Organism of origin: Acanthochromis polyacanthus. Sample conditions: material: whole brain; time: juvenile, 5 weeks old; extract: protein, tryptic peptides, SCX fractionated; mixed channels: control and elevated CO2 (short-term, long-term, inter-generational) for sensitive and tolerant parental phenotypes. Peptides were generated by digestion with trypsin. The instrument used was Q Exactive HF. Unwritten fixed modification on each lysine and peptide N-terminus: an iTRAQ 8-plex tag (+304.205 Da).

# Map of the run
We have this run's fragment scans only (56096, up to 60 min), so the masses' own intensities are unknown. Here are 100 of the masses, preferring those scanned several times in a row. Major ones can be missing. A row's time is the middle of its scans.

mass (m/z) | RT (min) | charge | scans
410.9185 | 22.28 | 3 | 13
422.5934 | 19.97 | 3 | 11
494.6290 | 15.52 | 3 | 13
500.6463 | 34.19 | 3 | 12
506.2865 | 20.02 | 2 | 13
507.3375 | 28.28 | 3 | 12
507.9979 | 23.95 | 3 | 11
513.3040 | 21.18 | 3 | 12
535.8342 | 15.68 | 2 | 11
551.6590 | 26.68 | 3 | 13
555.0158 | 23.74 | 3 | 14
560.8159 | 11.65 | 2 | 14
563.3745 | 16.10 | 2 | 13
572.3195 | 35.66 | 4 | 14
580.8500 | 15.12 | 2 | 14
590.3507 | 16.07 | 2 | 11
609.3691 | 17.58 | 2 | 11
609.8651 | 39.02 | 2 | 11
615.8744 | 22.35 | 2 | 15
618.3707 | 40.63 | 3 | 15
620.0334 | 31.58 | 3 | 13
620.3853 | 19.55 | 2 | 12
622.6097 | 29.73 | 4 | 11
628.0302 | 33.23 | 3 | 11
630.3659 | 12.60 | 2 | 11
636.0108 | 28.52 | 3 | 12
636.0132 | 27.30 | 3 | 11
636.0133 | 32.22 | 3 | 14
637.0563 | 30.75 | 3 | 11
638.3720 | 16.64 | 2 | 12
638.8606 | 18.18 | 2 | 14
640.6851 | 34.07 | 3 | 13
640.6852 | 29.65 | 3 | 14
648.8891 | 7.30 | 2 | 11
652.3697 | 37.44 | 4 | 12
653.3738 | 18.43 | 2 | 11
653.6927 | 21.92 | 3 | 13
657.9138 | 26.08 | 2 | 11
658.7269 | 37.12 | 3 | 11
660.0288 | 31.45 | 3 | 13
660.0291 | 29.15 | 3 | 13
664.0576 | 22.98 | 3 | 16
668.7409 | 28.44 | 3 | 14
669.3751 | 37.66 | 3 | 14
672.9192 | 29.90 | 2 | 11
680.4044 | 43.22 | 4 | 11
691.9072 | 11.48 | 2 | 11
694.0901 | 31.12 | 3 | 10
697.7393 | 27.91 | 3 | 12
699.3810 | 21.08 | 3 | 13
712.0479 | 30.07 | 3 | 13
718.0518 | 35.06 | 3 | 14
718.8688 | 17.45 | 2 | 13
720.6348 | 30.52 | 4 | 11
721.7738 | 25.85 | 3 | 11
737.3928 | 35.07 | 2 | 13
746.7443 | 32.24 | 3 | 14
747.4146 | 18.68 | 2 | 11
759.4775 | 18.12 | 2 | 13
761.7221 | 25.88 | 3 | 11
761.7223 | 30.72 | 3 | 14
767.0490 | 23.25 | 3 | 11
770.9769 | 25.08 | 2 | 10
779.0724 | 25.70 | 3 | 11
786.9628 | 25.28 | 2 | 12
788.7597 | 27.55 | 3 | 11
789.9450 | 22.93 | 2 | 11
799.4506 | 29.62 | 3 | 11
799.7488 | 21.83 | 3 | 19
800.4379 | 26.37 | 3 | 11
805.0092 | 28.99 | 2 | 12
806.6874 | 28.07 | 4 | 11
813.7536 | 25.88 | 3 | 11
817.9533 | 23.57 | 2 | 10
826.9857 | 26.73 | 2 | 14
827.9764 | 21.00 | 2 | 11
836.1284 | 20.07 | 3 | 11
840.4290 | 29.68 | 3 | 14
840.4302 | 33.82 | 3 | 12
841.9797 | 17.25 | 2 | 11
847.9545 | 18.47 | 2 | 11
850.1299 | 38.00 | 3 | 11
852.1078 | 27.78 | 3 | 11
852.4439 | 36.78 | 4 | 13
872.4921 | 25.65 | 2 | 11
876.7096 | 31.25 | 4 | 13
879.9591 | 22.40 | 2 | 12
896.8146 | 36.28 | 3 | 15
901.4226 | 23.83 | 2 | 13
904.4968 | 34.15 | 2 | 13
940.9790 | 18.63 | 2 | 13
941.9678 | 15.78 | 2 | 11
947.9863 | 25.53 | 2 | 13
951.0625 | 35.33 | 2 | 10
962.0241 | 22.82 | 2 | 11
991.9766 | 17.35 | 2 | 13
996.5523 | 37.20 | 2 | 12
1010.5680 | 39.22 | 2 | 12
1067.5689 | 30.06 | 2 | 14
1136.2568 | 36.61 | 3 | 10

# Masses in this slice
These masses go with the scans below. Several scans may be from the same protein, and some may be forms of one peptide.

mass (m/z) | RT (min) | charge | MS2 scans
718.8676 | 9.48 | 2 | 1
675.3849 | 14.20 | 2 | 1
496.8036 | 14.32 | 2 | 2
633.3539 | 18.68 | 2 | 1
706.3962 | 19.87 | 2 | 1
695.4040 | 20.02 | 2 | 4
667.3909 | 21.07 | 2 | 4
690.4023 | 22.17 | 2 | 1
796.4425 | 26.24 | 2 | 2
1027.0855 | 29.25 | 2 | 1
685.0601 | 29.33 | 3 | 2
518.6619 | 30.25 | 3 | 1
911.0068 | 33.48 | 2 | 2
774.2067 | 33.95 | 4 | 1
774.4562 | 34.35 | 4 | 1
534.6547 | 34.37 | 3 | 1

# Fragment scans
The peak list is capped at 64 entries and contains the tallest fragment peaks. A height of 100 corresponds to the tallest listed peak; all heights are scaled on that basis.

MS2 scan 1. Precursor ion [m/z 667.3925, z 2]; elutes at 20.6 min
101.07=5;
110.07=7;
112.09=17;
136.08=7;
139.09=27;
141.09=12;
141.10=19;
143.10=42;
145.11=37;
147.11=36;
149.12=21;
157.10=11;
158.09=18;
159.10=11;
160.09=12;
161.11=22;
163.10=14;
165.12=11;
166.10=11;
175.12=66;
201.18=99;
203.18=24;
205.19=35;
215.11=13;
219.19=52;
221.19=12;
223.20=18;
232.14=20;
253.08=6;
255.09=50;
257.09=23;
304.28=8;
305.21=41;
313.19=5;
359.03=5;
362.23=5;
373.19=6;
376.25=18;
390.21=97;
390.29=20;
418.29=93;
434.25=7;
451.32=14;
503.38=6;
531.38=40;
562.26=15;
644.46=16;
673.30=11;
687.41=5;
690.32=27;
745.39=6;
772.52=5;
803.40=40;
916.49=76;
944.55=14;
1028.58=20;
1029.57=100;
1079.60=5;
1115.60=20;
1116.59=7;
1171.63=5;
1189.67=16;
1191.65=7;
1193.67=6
Potential peptides:
1) LLIQGDSAGR (prob. 99%)
Peak assignments: imm. Q 101.07; imm. R-17 112.09; y1-17 158.09; y1 175.12; y2-17 215.11; y2 232.14; cleaved tag 305.21; y4 390.21; b1 418.29; a2 503.38; b2 531.38; y6 562.26; b3 644.46; y7-17 673.30; y7 690.32; b4 772.52; y8 803.40; y9 916.49

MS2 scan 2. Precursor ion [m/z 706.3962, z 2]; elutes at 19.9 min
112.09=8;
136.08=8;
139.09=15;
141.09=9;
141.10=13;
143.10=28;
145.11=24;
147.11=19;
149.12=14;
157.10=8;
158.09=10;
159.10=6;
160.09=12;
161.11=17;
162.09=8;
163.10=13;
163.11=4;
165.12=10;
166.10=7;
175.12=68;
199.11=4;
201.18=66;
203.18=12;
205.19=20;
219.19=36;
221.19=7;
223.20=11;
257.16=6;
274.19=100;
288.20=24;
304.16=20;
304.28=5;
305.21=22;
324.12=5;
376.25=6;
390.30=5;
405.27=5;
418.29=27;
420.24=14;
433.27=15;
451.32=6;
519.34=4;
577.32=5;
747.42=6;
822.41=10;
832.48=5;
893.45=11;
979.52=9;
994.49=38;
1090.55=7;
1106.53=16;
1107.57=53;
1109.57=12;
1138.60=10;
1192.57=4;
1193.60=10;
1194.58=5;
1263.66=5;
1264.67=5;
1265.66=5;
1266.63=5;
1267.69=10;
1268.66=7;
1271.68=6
Potential peptides:
1) QGSVALYDVR (prob. 85%)
2) ITAGGQYELR (prob. 5%)
Peak assignments (best match): imm. R-17 112.09; imm. Y 136.08; y1-17 158.09; y1 175.12; y2-17 257.16; y2 274.19; cleaved tag 305.21; a1 405.27; b1 433.27; b3 577.32; b5 747.42; y9 979.52; b8 1138.60

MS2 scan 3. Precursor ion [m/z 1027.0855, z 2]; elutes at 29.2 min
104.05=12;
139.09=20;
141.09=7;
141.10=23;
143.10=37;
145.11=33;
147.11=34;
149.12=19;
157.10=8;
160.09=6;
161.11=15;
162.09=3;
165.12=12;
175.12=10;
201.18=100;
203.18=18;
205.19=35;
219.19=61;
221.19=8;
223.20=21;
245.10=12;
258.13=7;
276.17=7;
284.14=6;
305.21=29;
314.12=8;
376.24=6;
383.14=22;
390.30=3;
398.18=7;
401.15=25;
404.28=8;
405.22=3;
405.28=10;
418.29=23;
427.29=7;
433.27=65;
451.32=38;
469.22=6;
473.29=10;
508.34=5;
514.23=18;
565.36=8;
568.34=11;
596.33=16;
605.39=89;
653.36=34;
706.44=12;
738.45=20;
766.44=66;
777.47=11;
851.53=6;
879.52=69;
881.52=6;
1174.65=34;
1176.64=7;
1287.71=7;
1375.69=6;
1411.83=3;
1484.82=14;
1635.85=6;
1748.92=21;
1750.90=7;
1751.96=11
Potential peptides:
1) QYGIIPWNATPGK (prob. 99%)
Peak assignments: cleaved tag 305.21; int PWN 398.18; a1 405.28; b1 433.27; y1 451.32; int PWNA 469.22; y2 508.34; a2 568.34; b2 596.33; y3 605.39; b3 653.36; y4 706.44; a4 738.45; b4 766.44; y5 777.47; a5 851.53; b5 879.52; y8 1174.65

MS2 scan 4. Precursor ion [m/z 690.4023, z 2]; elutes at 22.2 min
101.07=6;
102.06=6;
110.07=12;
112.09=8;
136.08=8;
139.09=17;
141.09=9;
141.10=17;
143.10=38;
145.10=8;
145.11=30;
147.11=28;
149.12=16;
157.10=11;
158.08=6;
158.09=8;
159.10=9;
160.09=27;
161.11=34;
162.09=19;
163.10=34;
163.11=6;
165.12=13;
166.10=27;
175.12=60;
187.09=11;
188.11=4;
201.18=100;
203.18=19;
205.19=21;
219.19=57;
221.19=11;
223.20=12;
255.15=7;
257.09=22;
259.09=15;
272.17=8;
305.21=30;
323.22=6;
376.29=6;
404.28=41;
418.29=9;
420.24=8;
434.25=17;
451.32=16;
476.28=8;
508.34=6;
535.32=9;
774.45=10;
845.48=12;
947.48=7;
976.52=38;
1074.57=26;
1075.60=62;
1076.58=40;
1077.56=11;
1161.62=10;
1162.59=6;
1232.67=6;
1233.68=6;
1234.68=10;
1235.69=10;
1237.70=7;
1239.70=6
Potential peptides:
1) VMATSGVAAIR (prob. 90%)
Peak assignments: imm. R-17 112.09; y1-17 158.09; y1 175.12; cleaved tag 305.21; a1 376.29; b1 404.28; b2 535.32; y8 774.45; y9 845.48; y10 976.52

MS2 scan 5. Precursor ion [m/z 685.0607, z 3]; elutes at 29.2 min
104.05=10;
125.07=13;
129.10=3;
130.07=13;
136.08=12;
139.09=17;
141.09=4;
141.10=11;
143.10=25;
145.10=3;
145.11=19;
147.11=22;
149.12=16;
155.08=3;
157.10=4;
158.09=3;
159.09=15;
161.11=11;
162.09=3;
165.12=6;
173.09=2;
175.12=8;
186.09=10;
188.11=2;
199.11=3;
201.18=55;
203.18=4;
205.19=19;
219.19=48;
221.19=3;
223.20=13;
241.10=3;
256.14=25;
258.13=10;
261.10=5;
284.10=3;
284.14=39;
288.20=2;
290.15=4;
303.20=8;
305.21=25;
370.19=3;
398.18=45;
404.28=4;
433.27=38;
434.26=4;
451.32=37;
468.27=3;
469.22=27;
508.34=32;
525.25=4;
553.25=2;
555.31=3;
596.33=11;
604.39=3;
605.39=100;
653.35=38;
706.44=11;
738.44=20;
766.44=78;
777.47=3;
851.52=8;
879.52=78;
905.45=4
The same neutral mass as scan 3, at another charge and at about the same time. Recurring here: that scan's b3, b4, b5, y1, y2, y3, y4 and y5.
Potential peptides:
1) QYGIIPWNATPGK (prob. 99%)
Peak assignments: imm. Y 136.08; int AT-28 145.10; int PG 155.08; int NA-28 158.09; imm. W 159.09; int AT 173.09; int NA 186.09; int TP 199.11; int PW-28 256.14; int PW 284.14; y3^2 303.20; cleaved tag 305.21; int PWN 398.18; b1 433.27; y1 451.32; int PWNA 469.22; y2 508.34; b2 596.33; y3 605.39; b3 653.35; y4 706.44; a4 738.44; b4 766.44; y5 777.47; a5 851.52; b5 879.52

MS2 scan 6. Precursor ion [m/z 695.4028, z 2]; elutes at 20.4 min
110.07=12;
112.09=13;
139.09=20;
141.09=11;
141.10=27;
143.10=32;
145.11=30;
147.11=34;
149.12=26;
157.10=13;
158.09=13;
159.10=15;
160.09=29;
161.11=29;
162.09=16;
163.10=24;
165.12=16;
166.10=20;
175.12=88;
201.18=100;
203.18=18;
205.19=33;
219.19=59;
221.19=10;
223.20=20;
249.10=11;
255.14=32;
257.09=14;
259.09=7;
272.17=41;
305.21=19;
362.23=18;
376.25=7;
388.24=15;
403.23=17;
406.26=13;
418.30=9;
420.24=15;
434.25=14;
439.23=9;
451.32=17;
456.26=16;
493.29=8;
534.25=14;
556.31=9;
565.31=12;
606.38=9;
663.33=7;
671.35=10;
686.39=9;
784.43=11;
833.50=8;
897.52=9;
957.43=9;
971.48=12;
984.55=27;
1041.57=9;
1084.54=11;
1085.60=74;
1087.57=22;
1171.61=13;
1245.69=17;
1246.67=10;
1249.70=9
Potential peptides:
1) TSLLNTPSPR (prob. 99%)
Peak assignments: imm. R-17 112.09; y1-17 158.09; y1 175.12; y2-17 255.14; y2 272.17; b1 406.26; y4-17 439.23; y4 456.26; b2 493.29; b3 606.38; y6 671.35; precursor-18^2 686.39; y7 784.43; b5 833.50; y8 897.52; y9 984.55

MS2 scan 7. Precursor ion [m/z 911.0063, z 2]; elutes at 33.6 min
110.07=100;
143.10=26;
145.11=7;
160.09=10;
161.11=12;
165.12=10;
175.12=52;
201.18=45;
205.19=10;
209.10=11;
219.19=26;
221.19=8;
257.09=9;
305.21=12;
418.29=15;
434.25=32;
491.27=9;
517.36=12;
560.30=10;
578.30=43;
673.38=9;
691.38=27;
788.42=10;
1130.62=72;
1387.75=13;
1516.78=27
Potential peptides:
1) EGSIPPLVYSIADR (prob. 90%)
Peak assignments: y1 175.12; cleaved tag 305.21; b1 434.25; b2 491.27; b3-18 560.30; b3 578.30; b4-18 673.38; b4 691.38; y10 1130.62; y13 1387.75

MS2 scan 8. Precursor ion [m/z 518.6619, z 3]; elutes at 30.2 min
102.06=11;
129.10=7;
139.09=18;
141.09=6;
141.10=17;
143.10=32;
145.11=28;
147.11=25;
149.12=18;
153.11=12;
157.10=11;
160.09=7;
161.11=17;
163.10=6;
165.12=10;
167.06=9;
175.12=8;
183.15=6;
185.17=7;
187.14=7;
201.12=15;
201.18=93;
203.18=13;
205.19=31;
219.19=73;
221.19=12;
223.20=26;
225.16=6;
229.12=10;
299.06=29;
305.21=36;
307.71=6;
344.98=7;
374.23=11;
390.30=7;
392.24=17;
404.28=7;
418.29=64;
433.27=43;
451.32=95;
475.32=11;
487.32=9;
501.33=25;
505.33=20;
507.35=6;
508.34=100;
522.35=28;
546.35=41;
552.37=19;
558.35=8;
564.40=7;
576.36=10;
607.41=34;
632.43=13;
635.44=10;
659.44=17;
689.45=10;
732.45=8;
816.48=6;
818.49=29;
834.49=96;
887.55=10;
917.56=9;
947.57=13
Potential peptides:
1) LTLSDIVGK (prob. 99%)
Peak assignments: cleaved tag 305.21; a1 390.30; b1 418.29; y1 451.32; b2-18 501.33; y2 508.34; y3 607.41; b3 632.43; b5-18 816.48; y5-17 818.49; b5 834.49; b6 947.57

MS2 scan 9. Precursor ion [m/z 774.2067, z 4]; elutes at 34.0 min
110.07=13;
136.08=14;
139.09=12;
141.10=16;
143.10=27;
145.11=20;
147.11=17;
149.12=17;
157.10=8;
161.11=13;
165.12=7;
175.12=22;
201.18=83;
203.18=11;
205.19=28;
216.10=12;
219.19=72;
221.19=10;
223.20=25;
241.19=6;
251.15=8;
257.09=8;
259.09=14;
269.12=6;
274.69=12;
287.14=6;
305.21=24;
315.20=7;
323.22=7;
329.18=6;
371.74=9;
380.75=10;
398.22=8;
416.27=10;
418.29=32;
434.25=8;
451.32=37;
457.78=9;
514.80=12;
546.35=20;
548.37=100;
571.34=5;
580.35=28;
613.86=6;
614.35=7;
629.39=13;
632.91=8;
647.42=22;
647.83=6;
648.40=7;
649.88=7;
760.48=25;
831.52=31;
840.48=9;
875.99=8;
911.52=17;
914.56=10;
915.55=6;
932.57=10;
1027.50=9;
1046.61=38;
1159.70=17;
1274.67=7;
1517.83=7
Potential peptides:
1) LQTLATNLLAADNADKGNLPK (prob. 99%)
Peak assignments: int ATN-18 269.12; y2^2 274.69; int ATN 287.14; cleaved tag 305.21; int TNL 329.18; b1 418.29; y1 451.32; b2 546.35; y2 548.37; b3-18 629.39; y6^2 632.91; b4 760.48; b5 831.52; y10^2 840.48; y11^2 875.99; y12^2 911.52; b6-18 914.56; b6-17 915.55; b6 932.57; b7 1046.61; b8 1159.70

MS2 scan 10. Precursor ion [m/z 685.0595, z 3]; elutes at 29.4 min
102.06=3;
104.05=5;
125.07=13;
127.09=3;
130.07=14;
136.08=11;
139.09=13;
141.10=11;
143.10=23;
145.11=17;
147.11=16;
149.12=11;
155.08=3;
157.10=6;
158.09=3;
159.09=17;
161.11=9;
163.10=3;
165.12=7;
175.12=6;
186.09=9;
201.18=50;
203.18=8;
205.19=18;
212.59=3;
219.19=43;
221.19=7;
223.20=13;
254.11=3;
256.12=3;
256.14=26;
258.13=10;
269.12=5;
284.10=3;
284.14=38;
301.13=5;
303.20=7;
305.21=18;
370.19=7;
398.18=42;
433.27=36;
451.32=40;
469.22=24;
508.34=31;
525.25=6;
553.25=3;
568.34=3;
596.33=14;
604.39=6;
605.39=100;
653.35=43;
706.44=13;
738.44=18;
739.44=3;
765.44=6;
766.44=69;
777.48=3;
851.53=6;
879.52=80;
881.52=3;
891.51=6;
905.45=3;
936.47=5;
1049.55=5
Same neutral mass as scan 3, at another charge and at about the same time. Recurring here: that scan's b3, b4, b5, y1, y2, y3, y4 and y5.
Potential peptides:
1) QYGIIPWNATPGK (prob. 99%)
Peak assignments: int PG-28 127.09; imm. Y 136.08; int PG 155.08; int NA-28 158.09; imm. W 159.09; int NA 186.09; int PW-28 256.14; int PW 284.14; int WN 301.13; y3^2 303.20; cleaved tag 305.21; int PWN 398.18; b1 433.27; y1 451.32; int PWNA 469.22; y2 508.34; a2 568.34; b2 596.33; y3 605.39; b3 653.35; y4 706.44; a4 738.44; b4 766.44; y5 777.48; a5 851.53; b5 879.52; y6 891.51

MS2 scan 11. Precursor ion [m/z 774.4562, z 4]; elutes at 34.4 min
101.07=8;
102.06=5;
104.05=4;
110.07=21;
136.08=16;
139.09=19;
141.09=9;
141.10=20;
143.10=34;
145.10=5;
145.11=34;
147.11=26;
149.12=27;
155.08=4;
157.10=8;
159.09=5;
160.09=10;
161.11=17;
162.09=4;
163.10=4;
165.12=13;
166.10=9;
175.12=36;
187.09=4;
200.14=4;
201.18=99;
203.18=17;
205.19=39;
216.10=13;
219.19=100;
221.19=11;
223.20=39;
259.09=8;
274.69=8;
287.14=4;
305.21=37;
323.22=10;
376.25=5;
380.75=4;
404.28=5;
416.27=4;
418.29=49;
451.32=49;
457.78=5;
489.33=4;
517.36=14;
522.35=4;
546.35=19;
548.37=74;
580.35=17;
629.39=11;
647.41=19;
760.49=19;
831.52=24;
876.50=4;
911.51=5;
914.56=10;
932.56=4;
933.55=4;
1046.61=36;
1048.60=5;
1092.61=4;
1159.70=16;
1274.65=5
Potential peptides:
1) LQTLATNLLAADNADKGNLPK via the M+1 peak (prob. 95%)
Peak assignments: imm. Q 101.07; y2^2 274.69; int ATN 287.14; cleaved tag 305.21; b1 418.29; y1 451.32; b2 546.35; y2 548.37; b3-18 629.39; b3 647.41; b4 760.49; b5 831.52; y12^2 911.51; b6-18 914.56; b6 932.56; b7 1046.61; b8 1159.70

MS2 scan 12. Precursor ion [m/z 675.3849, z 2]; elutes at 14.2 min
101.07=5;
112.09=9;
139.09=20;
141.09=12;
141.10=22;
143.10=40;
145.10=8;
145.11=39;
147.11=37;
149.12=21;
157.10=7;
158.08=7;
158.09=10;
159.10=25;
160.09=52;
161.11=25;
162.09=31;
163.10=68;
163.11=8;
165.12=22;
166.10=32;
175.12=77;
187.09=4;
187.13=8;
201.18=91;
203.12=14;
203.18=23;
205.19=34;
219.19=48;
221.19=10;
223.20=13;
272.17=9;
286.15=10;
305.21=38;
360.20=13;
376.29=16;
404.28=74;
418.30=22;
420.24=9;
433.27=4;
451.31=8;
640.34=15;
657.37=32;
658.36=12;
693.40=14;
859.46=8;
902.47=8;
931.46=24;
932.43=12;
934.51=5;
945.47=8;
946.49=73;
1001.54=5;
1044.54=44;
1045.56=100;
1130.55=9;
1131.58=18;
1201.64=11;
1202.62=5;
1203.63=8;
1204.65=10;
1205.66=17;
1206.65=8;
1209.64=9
Potential peptides:
1) VSTTPGSLQR (prob. 99%)
Peak assignments: imm. Q 101.07; imm. R-17 112.09; y1-17 158.09; y1 175.12; y2-17 286.15; cleaved tag 305.21; a1 376.29; b1 404.28; y6-17 640.34; y6 657.37; b4 693.40; y8 859.46; b7 934.51; y9 946.49

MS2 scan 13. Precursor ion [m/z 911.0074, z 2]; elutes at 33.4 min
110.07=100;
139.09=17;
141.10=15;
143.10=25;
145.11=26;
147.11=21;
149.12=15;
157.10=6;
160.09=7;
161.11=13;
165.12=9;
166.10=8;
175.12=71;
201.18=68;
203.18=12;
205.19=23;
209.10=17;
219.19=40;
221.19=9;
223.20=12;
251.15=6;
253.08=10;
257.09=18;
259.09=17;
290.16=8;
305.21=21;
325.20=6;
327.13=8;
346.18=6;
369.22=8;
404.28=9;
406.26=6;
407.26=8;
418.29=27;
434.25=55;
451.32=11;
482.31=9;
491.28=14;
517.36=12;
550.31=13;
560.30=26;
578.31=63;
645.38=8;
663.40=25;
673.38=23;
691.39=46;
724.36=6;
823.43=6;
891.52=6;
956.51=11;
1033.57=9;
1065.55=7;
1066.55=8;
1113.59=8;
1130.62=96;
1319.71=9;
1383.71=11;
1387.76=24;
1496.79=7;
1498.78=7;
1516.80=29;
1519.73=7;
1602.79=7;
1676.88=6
The same precursor as scan 7 and at about the same time. Recurring here: that scan's b1, b2, b3, b4, y1, y10 and y13.
Potential peptides:
1) EGSIPPLVYSIADR (prob. 99%)
Peak assignments: y1 175.12; cleaved tag 305.21; a1 406.26; int PPLV 407.26; b1 434.25; b2 491.28; a3 550.31; b3-18 560.30; b3 578.31; a4 663.40; b4-18 673.38; b4 691.39; y6 724.36; y7 823.43; y9 1033.57; y10-17 1113.59; y10 1130.62; y13 1387.76

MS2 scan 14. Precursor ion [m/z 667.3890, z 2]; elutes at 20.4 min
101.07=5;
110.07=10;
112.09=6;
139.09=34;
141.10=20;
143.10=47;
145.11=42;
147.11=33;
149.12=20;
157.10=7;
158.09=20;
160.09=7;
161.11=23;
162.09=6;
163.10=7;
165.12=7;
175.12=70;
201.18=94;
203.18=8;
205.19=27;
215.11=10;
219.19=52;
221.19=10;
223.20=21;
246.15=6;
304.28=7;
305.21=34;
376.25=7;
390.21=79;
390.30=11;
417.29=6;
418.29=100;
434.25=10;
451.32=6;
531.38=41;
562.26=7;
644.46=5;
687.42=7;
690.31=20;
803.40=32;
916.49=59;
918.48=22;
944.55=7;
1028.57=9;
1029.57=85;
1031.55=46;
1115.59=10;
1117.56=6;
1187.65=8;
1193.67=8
The same precursor as scan 1 and at about the same time. Recurring here: scan 1's b2, b3, y1, y4, y6, y7, y8 and y9.
Potential peptides:
1) LLIQGDSAGR (prob. 99%)
Peak assignments: imm. Q 101.07; imm. R-17 112.09; y1-17 158.09; y1 175.12; y2-17 215.11; cleaved tag 305.21; y4 390.21; a1 390.30; b1 418.29; b2 531.38; y6 562.26; b3 644.46; y7 690.31; y8 803.40; y9 916.49

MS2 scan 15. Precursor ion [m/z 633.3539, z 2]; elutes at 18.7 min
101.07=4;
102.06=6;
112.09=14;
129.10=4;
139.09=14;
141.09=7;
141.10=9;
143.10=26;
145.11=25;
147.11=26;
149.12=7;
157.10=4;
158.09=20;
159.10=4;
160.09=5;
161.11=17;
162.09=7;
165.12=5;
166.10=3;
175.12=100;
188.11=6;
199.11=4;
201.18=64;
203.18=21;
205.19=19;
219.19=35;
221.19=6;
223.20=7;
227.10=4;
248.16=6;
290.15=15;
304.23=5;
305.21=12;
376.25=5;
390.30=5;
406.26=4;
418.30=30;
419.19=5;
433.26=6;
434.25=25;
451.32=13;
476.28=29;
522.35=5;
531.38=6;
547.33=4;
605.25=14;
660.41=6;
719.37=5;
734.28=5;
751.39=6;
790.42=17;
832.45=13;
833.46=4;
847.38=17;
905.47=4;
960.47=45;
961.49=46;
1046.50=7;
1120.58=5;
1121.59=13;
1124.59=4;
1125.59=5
Potential peptides:
1) ELQDITSR (prob. 40%)
Peak assignments: imm. Q 101.07; imm. E 102.06; imm. R-17 112.09; y1-17 158.09; y1 175.12; cleaved tag 305.21; a1 406.26; b1 434.25; y4 476.28; b2 547.33; y6 719.37; b4 790.42; y7 832.45

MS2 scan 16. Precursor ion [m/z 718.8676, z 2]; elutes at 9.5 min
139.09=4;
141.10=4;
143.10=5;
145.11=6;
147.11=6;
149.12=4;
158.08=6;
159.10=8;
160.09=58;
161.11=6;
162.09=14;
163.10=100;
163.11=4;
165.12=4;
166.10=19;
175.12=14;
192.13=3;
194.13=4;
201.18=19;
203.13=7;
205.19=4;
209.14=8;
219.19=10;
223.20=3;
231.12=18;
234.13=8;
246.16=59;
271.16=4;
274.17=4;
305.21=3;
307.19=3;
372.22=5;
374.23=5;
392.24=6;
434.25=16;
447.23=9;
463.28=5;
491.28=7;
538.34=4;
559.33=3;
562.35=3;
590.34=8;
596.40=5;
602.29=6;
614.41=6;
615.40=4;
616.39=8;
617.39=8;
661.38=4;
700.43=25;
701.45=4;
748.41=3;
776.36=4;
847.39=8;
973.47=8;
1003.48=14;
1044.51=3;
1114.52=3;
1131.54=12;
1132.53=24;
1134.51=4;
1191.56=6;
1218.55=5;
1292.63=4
Potential peptides:
1) EGVASSPGSDAR (prob. 99%)
Peak assignments: y1 175.12; y2 246.16; cleaved tag 305.21; b1 434.25; a2 463.28; b2 491.28; a3 562.35; b3 590.34; y6 602.29; b4 661.38; b5 748.41; y8 776.36; y9 847.39; y11 1003.48; b10 1191.56

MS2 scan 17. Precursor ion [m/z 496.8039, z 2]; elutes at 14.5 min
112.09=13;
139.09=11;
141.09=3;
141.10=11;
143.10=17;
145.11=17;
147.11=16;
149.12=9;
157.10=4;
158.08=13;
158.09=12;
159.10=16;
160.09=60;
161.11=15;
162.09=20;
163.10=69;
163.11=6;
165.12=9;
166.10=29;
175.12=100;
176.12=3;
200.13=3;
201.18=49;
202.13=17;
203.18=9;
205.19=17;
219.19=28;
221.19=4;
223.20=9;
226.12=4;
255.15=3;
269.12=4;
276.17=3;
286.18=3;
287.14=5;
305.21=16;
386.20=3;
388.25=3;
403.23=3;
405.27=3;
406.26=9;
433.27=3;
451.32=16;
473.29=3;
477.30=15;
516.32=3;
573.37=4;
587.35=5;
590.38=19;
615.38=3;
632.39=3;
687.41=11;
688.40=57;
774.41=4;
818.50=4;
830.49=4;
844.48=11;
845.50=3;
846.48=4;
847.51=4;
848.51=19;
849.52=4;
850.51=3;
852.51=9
Potential peptides: not identified

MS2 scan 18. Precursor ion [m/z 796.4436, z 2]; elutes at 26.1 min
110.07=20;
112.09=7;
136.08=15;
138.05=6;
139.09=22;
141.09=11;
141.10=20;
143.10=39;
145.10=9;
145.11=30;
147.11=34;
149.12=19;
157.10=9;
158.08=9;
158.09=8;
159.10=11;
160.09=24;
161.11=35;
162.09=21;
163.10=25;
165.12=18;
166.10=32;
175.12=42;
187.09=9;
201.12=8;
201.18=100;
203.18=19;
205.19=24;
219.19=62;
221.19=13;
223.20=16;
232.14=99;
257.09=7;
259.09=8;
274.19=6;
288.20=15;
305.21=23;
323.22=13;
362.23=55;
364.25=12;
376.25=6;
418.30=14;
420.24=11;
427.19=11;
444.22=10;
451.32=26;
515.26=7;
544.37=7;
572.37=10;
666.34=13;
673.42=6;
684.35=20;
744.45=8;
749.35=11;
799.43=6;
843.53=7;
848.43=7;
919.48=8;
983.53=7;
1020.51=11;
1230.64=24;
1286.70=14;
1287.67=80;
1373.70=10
Potential peptides:
1) GPITAVSFAPDGR (prob. 99%)
Peak assignments: imm. R-17 112.09; y1-17 158.09; y1 175.12; y2 232.14; cleaved tag 305.21; b1 362.23; y4-17 427.19; y4 444.22; y5 515.26; a3 544.37; b3 572.37; b4 673.42; b5 744.45; y7 749.35; b6 843.53; y8 848.43; y9 919.48; y10 1020.51; y12 1230.64

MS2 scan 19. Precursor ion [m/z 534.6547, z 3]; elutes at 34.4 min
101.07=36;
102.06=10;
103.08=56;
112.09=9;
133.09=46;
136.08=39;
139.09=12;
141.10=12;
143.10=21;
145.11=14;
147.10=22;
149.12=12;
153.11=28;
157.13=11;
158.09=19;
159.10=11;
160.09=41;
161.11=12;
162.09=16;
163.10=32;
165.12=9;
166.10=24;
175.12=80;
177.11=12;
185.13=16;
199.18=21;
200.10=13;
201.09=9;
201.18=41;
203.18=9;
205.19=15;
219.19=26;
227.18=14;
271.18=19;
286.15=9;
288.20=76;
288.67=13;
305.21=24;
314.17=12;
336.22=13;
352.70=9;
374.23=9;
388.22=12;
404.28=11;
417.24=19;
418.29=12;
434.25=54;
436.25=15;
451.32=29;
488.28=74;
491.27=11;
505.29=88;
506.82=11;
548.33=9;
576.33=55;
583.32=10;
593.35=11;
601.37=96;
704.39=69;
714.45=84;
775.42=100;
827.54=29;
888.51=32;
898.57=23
Potential peptides:
1) EAAQALLLAELR (prob. 99%)
Peak assignments: imm. Q 101.07; imm. E 102.06; imm. R-17 112.09; int AL-28 157.13; y1-17 158.09; y1 175.12; int AL 185.13; int LL-28 199.18; int AQ 200.10; int AE 201.09; int LL 227.18; y2-17 271.18; y2 288.20; cleaved tag 305.21; int LAE 314.17; y3 417.24; b1 434.25; y4 488.28; b2 505.29; a3 548.33; b3 576.33; y5 601.37; b4 704.39; y6 714.45; b5 775.42; y7 827.54; b6 888.51; y8 898.57

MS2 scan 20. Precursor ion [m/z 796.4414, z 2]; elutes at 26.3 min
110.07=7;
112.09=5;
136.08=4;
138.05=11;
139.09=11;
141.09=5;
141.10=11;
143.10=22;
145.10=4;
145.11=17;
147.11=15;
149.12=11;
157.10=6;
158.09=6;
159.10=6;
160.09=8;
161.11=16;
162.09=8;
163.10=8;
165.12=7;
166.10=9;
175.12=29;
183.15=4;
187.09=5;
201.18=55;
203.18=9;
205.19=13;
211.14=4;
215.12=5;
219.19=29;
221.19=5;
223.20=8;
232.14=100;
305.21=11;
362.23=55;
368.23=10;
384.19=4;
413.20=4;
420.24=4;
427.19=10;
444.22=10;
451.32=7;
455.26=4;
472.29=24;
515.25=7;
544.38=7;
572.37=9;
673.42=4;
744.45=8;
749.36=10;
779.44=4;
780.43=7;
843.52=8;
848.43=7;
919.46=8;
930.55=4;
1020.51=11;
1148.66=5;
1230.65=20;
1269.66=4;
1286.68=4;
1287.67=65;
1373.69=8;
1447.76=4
The same precursor as scan 18 and at about the same time. Recurring here: that scan's y2, y4, y5, y7, y8, y9, y10 and y12.
Potential peptides:
1) GPITAVSFAPDGR (prob. 99%)
Peak assignments: imm. R-17 112.09; y1-17 158.09; y1 175.12; y2-17 215.12; y2 232.14; cleaved tag 305.21; b1 362.23; y4-17 427.19; y4 444.22; y5 515.25; a3 544.38; b3 572.37; b4 673.42; b5 744.45; y7 749.36; b6 843.52; y8 848.43; y9 919.46; b7 930.55; y10 1020.51; b9 1148.66; y12 1230.65

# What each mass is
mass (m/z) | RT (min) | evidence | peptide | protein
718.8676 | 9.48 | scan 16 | EGVASSPGSDAR | Cytoplasmic linker associated protein 1a (A0A3Q1GJD6)
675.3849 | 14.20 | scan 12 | VSTTPGSLQR | Cytoplasmic linker associated protein 1a (A0A3Q1GJD6)
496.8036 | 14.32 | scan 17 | no label | -
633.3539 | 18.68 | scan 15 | ELQDITSR (only a guess) | Glycoprotein M6B (A0A3Q1GMI7), if the peptide is right
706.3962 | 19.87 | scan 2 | QGSVALYDVR | WD repeat domain 7 (A0A3Q1H3F5)
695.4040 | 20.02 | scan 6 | TSLLNTPSPR | Cytoplasmic linker associated protein 1a (A0A3Q1GJD6)
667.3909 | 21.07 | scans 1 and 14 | LLIQGDSAGR | WD repeat domain 7 (A0A3Q1H3F5)
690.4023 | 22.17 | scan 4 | VMATSGVAAIR | Cytoplasmic linker associated protein 1a (A0A3Q1GJD6)
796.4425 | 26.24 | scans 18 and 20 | GPITAVSFAPDGR | WD repeat domain 7 (A0A3Q1H3F5)
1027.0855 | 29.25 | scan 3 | QYGIIPWNATPGK | Glycoprotein M6B (A0A3Q1GMI7)
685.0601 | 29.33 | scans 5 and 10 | QYGIIPWNATPGK | Glycoprotein M6B (A0A3Q1GMI7)
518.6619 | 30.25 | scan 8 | LTLSDIVGK | WD repeat domain 7 (A0A3Q1H3F5)
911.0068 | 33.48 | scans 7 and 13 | EGSIPPLVYSIADR | WD repeat domain 7 (A0A3Q1H3F5)
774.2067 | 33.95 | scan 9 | LQTLATNLLAADNADKGNLPK | WD repeat domain 7 (A0A3Q1H3F5)
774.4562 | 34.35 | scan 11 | LQTLATNLLAADNADKGNLPK via the M+1 peak | WD repeat domain 7 (A0A3Q1H3F5)
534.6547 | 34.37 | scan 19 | EAAQALLLAELR | WD repeat domain 7 (A0A3Q1H3F5)

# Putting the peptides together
- Scans 1, 2, 7, 8, 9, 11, 13, 14, 18, 19 and 20: 7 peptides of WD repeat domain 7 (A0A3Q1H3F5). These scans cover residues 305-318, 343-352, 650-670, 856-864, 1022-1033, 1373-1382 and 1394-1406 of its 1489 residues.
- Scans 4, 6, 12 and 16: 4 peptides of Cytoplasmic linker associated protein 1a (A0A3Q1GJD6). These scans cover residues 406-416, 564-573, 1111-1122 and 1139-1148 of its 1433 residues.